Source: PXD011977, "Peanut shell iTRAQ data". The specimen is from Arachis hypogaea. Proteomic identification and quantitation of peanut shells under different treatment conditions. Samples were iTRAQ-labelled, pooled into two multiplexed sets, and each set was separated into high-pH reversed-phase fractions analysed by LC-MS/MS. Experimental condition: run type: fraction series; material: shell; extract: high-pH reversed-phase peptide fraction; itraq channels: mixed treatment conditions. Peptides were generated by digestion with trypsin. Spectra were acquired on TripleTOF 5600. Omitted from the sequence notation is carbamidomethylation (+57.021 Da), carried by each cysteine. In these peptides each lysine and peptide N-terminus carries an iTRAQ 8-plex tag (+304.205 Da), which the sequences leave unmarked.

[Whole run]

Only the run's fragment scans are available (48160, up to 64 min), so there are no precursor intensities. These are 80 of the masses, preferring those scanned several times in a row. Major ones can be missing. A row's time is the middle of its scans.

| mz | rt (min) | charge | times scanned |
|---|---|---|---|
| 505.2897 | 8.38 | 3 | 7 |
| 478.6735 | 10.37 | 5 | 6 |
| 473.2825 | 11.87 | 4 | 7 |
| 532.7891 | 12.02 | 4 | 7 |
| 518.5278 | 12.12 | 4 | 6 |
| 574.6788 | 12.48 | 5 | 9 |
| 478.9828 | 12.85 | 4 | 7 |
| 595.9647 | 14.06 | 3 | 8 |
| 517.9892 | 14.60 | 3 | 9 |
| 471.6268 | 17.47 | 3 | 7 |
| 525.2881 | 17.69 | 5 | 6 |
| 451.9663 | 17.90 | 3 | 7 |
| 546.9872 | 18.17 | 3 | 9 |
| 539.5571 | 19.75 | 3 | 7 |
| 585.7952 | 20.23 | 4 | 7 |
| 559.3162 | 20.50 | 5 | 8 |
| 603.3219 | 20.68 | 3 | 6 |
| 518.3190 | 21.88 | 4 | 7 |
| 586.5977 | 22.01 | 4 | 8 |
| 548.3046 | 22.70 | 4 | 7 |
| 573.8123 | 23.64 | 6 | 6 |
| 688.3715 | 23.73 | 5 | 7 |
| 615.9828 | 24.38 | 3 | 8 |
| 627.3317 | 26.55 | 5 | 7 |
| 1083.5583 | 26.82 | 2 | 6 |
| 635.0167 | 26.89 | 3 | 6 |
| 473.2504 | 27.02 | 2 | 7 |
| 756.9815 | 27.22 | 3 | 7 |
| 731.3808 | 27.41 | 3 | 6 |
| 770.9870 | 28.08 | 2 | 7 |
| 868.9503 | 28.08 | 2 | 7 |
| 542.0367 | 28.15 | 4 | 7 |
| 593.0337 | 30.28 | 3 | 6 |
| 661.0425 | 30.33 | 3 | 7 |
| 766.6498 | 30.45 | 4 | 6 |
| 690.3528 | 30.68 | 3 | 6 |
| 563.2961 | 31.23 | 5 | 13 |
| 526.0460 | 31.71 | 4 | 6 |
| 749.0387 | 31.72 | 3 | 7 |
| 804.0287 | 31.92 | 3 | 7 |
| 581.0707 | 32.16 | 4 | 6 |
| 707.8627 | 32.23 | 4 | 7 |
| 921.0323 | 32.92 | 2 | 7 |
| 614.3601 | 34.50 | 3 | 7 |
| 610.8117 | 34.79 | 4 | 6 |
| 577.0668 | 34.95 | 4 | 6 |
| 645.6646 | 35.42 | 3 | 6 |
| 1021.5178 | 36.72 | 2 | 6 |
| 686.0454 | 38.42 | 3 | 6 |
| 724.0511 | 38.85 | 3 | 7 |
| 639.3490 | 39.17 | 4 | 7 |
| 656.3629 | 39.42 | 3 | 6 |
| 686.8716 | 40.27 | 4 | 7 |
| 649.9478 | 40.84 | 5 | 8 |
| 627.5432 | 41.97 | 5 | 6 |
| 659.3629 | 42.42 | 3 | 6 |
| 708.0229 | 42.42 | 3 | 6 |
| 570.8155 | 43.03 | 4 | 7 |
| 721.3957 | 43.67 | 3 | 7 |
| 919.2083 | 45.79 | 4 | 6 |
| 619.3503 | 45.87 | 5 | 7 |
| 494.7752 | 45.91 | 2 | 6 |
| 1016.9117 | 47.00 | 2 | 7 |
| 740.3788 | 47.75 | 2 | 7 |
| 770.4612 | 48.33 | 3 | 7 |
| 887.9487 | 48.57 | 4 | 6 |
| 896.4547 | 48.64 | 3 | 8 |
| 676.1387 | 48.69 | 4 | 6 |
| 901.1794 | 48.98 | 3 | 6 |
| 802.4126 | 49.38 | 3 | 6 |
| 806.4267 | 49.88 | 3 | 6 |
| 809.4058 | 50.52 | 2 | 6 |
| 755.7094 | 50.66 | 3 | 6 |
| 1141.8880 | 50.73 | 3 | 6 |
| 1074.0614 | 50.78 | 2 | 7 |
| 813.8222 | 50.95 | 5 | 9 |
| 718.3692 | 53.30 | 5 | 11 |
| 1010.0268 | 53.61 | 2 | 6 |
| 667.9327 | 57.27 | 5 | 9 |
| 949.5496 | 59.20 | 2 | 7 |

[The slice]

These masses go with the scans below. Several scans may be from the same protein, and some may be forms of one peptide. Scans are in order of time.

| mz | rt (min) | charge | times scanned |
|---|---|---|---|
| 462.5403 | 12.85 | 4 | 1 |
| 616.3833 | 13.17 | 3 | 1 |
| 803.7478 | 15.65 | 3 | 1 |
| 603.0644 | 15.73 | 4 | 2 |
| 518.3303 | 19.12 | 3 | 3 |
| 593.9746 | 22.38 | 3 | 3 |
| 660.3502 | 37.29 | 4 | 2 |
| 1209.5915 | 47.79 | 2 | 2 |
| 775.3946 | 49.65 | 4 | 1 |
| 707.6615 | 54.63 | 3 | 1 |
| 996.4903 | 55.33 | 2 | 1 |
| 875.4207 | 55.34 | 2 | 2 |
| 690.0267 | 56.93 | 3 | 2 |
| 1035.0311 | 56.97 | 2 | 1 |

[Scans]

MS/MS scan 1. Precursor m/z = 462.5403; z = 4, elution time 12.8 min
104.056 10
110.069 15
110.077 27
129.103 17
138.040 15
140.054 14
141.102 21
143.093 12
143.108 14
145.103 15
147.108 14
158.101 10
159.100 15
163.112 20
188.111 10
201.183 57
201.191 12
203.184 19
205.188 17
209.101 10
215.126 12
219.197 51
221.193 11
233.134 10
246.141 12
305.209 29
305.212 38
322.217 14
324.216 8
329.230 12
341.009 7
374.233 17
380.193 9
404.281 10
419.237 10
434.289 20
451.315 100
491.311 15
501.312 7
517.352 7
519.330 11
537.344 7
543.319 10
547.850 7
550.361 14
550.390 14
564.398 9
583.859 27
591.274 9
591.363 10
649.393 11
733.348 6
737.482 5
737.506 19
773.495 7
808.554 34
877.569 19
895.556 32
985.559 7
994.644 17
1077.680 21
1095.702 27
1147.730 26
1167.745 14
Ions assigned:
305.212 whole tag
434.289 y1-NH3
451.315 y1
550.390 y2
649.393 b7^2+
737.506 b1
808.554 b2
877.569 b3-H2O
994.644 b4
1077.680 b5-H2O
1095.702 b5
Peptide call: KASVTAMVK
Probability correct: 0.99
Source protein: Amine oxidase (Ahy_B08g090339, A0A444Y056)

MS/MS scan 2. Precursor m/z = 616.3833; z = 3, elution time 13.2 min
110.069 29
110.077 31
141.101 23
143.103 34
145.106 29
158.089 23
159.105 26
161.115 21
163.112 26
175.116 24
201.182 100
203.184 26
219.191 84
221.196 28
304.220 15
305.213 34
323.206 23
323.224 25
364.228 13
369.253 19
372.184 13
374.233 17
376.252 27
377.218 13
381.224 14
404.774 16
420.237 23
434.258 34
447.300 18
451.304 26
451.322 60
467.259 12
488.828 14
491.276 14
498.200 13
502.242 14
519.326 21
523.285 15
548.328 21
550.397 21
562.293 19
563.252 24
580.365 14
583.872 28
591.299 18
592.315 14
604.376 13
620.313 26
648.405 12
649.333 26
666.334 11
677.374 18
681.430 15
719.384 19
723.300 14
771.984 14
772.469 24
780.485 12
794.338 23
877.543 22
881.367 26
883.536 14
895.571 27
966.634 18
Ions assigned:
305.213 whole tag
404.774 b2^2+
451.322 y1
488.828 b4-H2O^2+
550.397 y2
583.872 b6^2+
681.430 y3
895.571 b3
Peptide call: KASVTAMVK
Probability correct: 0.90
Source protein: Amine oxidase (Ahy_B08g090339, A0A444Y056)

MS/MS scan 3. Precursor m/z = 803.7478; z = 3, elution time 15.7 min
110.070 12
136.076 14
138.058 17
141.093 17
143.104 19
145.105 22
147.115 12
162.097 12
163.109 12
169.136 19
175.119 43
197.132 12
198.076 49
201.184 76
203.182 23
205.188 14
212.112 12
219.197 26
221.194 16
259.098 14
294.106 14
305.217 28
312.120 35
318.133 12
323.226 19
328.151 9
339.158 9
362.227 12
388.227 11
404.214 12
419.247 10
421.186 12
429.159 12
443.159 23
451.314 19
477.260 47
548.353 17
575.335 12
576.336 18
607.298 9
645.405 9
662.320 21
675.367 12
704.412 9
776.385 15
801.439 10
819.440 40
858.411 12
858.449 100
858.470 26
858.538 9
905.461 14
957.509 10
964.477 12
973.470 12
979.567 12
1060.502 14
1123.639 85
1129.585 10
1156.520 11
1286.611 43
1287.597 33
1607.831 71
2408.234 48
Ions assigned:
175.119 y1
362.227 b1
421.186 y3
429.159 int. DPES
477.260 b2
576.336 b3
662.320 y5
675.367 b7^2+
858.449 y7
973.470 y8
1060.502 y9
1123.639 b5
1286.611 y11
Peptide call: GDVKDPESDPVIQMDR
Probability correct: 0.99
Source protein: Enoyl-CoA hydratase (Ahy_A01g001081, A0A445AWI9)

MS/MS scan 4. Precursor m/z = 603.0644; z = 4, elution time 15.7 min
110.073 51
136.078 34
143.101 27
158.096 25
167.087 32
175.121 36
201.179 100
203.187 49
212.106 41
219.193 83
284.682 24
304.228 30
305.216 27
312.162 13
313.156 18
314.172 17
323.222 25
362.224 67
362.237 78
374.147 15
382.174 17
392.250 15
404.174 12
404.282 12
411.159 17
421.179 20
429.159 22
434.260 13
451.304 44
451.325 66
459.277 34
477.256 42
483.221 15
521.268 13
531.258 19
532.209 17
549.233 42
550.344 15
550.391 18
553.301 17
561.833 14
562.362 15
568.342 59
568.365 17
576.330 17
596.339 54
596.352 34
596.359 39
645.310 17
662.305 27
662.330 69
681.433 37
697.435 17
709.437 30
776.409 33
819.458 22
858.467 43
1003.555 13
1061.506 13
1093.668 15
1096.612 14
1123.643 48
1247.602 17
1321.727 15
The same neutral mass as scan 3, at another charge and at about the same time. Recurring here: scan 3's b1, b2, b3, b5, y1, y3, y5 and y7.
Ions assigned:
175.121 y1
362.237 b1
421.179 y3
429.159 int. DPES
477.256 b2
532.209 y4-NH3
576.330 b3
645.310 y5-NH3
662.330 y5
776.409 b9^2+
858.467 y7
1123.643 b5
Peptide call: GDVKDPESDPVIQMDR
Probability correct: 0.99
Source protein: Enoyl-CoA hydratase (Ahy_A01g001081, A0A445AWI9)

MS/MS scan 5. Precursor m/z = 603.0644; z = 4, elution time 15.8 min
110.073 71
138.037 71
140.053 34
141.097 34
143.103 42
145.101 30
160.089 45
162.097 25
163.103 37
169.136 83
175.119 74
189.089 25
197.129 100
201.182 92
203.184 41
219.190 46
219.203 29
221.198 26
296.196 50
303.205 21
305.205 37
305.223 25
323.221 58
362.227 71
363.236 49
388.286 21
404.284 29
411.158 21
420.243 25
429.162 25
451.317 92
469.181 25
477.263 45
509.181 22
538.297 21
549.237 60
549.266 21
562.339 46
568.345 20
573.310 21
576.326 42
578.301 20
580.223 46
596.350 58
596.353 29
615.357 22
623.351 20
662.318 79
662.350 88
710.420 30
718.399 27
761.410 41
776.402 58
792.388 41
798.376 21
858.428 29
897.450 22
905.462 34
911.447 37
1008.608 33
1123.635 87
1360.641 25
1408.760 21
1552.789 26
The same precursor as scan 4 and at about the same time. Recurring here: that scan's b1, b2, b3, b5, b9^2+, y1 and y5.
Ions assigned:
175.119 y1
362.227 b1
429.162 int. DPES
477.263 b2
549.237 y4
562.339 b5^2+
576.326 b3
662.318 y5
761.410 y6
776.402 b9^2+
858.428 y7
1008.608 b4
1123.635 b5
Peptide call: GDVKDPESDPVIQMDR
Probability correct: 0.99
Source protein: Enoyl-CoA hydratase (Ahy_A01g001081, A0A445AWI9)

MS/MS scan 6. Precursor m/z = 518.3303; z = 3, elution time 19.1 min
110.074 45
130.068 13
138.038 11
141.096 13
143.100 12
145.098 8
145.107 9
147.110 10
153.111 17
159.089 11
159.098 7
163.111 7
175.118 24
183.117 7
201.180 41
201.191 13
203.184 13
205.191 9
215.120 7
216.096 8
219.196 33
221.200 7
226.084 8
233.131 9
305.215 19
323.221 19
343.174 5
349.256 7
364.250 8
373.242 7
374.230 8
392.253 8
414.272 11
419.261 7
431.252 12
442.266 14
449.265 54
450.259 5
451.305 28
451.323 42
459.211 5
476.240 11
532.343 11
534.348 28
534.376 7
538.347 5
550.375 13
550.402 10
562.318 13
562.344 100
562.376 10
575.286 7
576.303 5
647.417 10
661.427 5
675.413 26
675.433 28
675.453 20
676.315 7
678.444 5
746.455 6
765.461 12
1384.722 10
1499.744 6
Ions assigned:
305.215 whole tag
364.250 a1
431.252 b2-H2O
442.266 int. IISQ
449.265 b2
562.344 b3
675.433 b4
678.444 y3
Peptide call: SGIIISQVK
Probability correct: 0.98
Source protein: Amine oxidase (Ahy_B08g090339, A0A444Y056)

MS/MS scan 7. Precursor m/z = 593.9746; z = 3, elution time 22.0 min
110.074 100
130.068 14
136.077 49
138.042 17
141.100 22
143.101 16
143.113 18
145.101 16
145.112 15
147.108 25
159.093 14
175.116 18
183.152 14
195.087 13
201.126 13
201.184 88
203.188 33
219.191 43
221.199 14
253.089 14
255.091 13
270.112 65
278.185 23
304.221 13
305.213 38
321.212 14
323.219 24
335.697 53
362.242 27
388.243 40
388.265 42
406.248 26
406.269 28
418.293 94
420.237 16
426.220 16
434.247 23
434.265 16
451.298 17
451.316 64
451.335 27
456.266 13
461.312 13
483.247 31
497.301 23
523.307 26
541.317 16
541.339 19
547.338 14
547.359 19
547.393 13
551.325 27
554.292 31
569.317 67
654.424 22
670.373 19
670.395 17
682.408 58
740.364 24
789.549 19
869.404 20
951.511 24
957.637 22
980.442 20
Ions assigned:
110.074 Imm-H
159.093 Imm-W
175.116 y1
278.185 b2^2+
305.213 whole tag
335.697 b3^2+
418.293 b1
426.220 y3
456.266 b5^2+
483.247 y4
670.373 b3
740.364 y6
869.404 y7
980.442 y8-NH3
Peptide call: LHDLQEWAGHNR
Probability correct: 0.99
Source protein: Pyrroline-5-carboxylate reductase (Ahy_A06g026881, A0A445CM34)

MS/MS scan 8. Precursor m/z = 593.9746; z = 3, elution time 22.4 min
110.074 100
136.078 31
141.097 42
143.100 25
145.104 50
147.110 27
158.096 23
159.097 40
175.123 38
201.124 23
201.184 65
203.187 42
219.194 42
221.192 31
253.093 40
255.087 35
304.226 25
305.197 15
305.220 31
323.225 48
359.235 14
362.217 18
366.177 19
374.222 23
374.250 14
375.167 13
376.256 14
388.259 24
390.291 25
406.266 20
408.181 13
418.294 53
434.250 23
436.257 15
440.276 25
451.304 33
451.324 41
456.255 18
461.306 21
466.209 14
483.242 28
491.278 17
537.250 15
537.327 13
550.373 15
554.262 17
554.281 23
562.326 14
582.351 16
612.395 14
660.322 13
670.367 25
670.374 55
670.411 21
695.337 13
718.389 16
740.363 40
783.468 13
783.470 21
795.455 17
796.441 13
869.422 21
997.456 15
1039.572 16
Same precursor as scan 7 and at about the same time. Shared peaks include scan 7's b1, b3, y4 and y6.
Ions assigned:
110.074 Imm-H
366.177 int. HDL
418.294 b1
466.209 y4-NH3
483.242 y4
537.250 y5-NH3
554.281 y5
670.374 b3
740.363 y6
783.468 b4
997.456 y8
Peptide call: LHDLQEWAGHNR
Probability correct: 0.99
Source protein: Pyrroline-5-carboxylate reductase (Ahy_A06g026881, A0A445CM34)

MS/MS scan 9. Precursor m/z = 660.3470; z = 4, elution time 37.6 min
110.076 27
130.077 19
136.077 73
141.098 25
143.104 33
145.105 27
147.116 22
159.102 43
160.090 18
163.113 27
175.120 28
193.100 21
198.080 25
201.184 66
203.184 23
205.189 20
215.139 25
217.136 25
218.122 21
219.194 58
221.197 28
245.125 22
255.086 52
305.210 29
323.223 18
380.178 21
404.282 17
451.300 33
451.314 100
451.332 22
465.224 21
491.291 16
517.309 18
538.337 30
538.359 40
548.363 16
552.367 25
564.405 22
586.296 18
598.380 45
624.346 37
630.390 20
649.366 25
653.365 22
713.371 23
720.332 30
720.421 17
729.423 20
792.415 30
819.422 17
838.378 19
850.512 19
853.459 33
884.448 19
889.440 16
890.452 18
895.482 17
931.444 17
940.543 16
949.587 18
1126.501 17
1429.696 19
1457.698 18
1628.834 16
Ions assigned:
305.210 whole tag
451.314 y1
465.224 b4^2+
491.291 b1
586.296 b6^2+
649.366 a2
713.371 y3
1429.696 a9
1457.698 b9
Peptide call: WWDHLEQGTLGQVADM(+15.99)K
Probability correct: 0.90
Source protein: isopentenyl-diphosphate Delta-isomerase (Ahy_B04g073671, A0A444ZR15)

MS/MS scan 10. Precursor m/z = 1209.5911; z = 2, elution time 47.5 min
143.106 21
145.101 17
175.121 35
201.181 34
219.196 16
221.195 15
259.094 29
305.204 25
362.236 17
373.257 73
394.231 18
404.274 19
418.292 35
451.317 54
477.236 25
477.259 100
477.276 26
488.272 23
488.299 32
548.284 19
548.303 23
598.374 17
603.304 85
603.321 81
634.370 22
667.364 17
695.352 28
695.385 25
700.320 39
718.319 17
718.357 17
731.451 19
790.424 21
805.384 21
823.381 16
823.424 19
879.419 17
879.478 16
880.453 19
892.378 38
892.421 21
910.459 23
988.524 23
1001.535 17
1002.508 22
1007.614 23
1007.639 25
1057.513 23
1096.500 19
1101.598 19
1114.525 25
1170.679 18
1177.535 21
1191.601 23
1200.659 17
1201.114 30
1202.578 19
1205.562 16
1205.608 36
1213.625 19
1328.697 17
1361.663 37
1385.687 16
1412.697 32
Ions assigned:
175.121 y1
362.236 b1
373.257 y3
477.259 b2
548.303 b3
603.304 y5
700.320 y6-H2O
805.384 y7
823.424 b5
910.459 b6
1057.513 b7
1114.525 b8
1201.114 p-NH3^2+
1205.608 y11
1213.625 b9
Peptide call: GDAFQSFGVSLLSSN(+0.98)DDVVR
Probability correct: 0.98
Source protein: Pyrroline-5-carboxylate reductase (Ahy_A06g026881, A0A445CM34)

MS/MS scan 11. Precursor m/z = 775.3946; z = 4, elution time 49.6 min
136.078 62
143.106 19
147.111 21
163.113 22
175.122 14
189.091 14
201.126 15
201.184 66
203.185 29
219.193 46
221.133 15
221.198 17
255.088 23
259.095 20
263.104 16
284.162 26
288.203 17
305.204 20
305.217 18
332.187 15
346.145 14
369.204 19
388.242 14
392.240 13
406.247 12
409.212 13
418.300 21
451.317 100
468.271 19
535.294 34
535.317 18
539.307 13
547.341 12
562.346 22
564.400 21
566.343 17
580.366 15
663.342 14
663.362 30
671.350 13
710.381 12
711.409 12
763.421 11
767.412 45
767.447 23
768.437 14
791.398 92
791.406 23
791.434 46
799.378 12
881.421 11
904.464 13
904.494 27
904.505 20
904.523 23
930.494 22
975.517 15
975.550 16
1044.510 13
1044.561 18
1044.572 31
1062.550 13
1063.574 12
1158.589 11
Ions assigned:
136.078 Imm-Y
451.317 y1
535.294 b2
566.343 y2
663.362 b3
763.421 a4
767.412 y5
791.434 b4
904.505 b5
930.494 y6
975.550 b6
1044.561 b7-H2O
1062.550 y17^2+
1158.589 y8
Peptide call: TEQQLASLTSLTFDTDLYGGSDK
Probability correct: 0.90
Source protein: Splicing factor 3B subunit (DS421_19g644930, A0A6B9V5B6)

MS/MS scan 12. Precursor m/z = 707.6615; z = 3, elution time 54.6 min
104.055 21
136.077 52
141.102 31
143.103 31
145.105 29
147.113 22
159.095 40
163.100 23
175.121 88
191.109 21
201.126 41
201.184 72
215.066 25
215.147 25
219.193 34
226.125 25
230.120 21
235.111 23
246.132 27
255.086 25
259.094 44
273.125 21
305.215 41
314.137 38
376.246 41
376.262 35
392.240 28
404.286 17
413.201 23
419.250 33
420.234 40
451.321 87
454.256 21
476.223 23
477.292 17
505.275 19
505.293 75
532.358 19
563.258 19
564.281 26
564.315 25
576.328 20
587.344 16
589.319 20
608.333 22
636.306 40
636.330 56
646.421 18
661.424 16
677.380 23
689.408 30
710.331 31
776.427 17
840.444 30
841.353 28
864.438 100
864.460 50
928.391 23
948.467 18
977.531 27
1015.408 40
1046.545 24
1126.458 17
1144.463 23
Ions assigned:
104.055 Imm-M
175.121 y1
273.125 y2-NH3
376.246 b1
476.223 y3
477.292 a2
505.293 b2
563.258 y4
608.333 a3
636.330 b3
710.331 y5
841.353 y6
864.438 b5
928.391 y7
977.531 b6
1015.408 y8
1126.458 y9-H2O
1144.463 y9
Peptide call: AEMLDIESSMFSWDR
Probability correct: 0.99
Source protein: Dual specificity protein phosphatase (Ahy_A08g041179, A0A445C1U7)

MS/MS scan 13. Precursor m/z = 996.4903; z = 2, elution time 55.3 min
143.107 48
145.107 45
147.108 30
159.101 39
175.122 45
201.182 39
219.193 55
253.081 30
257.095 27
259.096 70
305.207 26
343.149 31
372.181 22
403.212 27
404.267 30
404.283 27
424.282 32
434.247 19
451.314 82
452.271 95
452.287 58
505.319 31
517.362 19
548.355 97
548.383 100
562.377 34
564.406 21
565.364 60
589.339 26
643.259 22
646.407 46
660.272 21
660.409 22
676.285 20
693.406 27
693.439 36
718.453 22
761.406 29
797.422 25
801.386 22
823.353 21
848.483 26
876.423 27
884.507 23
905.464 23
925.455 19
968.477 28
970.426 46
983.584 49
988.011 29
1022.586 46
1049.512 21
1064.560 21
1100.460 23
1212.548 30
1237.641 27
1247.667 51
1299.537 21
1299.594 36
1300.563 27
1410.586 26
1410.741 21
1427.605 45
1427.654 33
Ions assigned:
175.122 y1
424.282 a1
452.287 b1
565.364 b2
676.285 y5
823.353 y6
970.426 y7
1022.586 b6
1212.548 y9
1299.594 y10
1427.654 y11
Peptide call: FLQSLEFFEENER
Probability correct: 0.99
Source protein: W2 domain-containing protein (Ahy_A09g043915, A0A445BJG7)

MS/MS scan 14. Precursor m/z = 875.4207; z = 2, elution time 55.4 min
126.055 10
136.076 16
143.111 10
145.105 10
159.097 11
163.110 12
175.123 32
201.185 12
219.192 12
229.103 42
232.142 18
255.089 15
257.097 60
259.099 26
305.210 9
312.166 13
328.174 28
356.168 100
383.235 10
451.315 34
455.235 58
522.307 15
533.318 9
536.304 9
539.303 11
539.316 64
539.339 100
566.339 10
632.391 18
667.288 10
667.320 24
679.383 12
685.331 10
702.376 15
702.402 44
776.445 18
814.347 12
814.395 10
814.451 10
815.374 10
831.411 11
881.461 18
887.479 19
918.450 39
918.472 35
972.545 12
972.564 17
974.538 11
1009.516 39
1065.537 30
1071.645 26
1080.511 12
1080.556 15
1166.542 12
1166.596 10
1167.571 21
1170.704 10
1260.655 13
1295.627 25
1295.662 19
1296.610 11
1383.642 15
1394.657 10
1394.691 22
Ions assigned: no ion series assigned
Peptide call: unassigned

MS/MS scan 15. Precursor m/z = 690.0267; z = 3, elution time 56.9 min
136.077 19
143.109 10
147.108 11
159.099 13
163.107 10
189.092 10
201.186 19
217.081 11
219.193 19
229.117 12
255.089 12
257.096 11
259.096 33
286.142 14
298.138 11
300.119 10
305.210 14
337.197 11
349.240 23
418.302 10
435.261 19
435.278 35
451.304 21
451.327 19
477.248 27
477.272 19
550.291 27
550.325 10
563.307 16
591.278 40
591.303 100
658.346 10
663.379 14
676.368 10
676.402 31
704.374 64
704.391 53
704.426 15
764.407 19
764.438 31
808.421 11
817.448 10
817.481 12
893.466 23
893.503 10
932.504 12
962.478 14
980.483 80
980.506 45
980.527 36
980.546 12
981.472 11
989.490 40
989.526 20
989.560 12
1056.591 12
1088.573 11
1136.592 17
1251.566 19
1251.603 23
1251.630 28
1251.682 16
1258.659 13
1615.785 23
Ions assigned:
286.142 int. IDG
435.278 y3
550.291 y4
563.307 a3
591.303 b3
663.379 y5
704.391 b4
764.438 y6
817.481 b5
893.466 y7
932.504 b6
962.478 y8-H2O
980.506 y8
989.526 b7
1088.573 b8
1136.592 y10
1251.630 y11
1615.785 b13-H2O
Peptide call: GDNLIDGVSETLDFLR
Probability correct: 0.99
Source protein: Phosphoglycolate phosphatase (Ahy_A04g021029, A0A445DJ24)

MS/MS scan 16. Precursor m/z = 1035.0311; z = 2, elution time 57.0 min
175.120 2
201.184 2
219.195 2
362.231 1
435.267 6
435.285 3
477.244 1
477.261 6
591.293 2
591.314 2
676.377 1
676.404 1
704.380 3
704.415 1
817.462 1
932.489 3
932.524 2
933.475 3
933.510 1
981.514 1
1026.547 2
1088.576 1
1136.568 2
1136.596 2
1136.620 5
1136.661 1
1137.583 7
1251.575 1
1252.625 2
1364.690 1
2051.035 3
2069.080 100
Ions assigned:
175.120 y1
362.231 b1
435.267 y3
477.261 b2
591.293 b3
704.380 b4
817.462 b5
932.489 b6
1088.576 b8
1136.596 y10
1364.690 y12
Peptide call: GDNLIDGVSETLDFLR selected as M+1
Probability correct: 0.80
Runners-up: something else (confidence 0.20)
Source protein: Phosphoglycolate phosphatase (Ahy_A04g021029, A0A445DJ24), if the peptide is right

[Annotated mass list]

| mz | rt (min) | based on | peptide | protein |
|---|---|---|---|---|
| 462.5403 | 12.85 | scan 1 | KASVTAMVK | Amine oxidase (A0A444Y056) |
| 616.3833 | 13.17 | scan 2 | KASVTAMVK | Amine oxidase (A0A444Y056) |
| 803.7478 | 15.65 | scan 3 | GDVKDPESDPVIQMDR | Enoyl-CoA hydratase (A0A445AWI9) |
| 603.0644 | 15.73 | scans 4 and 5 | GDVKDPESDPVIQMDR | Enoyl-CoA hydratase (A0A445AWI9) |
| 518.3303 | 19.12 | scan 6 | SGIIISQVK | Amine oxidase (A0A444Y056) |
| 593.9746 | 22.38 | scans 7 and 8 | LHDLQEWAGHNR | Pyrroline-5-carboxylate reductase (A0A445CM34) |
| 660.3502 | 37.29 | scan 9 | WWDHLEQGTLGQVADM(+15.99)K | isopentenyl-diphosphate Delta-isomerase (A0A444ZR15) |
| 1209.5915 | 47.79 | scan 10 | GDAFQSFGVSLLSSN(+0.98)DDVVR | Pyrroline-5-carboxylate reductase (A0A445CM34) |
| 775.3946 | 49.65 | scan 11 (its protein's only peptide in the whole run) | TEQQLASLTSLTFDTDLYGGSDK | Splicing factor 3B subunit (A0A6B9V5B6) (rests on one peptide) |
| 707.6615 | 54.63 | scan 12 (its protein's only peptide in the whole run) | AEMLDIESSMFSWDR | Dual specificity protein phosphatase (A0A445C1U7) (rests on one peptide) |
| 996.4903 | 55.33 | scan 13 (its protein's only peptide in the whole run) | FLQSLEFFEENER | W2 domain-containing protein (A0A445BJG7) (rests on one peptide) |
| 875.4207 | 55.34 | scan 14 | unassigned | - |
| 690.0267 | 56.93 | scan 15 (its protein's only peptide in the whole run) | GDNLIDGVSETLDFLR | Phosphoglycolate phosphatase (A0A445DJ24) (rests on one peptide) |
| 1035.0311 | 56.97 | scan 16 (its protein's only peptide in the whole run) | GDNLIDGVSETLDFLR selected as M+1 (uncertain) | Phosphoglycolate phosphatase (A0A445DJ24), if the peptide is right (rests on one peptide) |

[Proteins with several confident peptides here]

- Scans 1, 2 and 6: 2 peptides of Amine oxidase (Ahy_B08g090339, A0A444Y056). These scans cover residues 140-148 and 333-341 of its 737 residues.
- Scans 7, 8 and 10: 2 peptides of Pyrroline-5-carboxylate reductase (Ahy_A06g026881, A0A445CM34). These scans cover residues 51-70 and 140-151 of its 304 residues.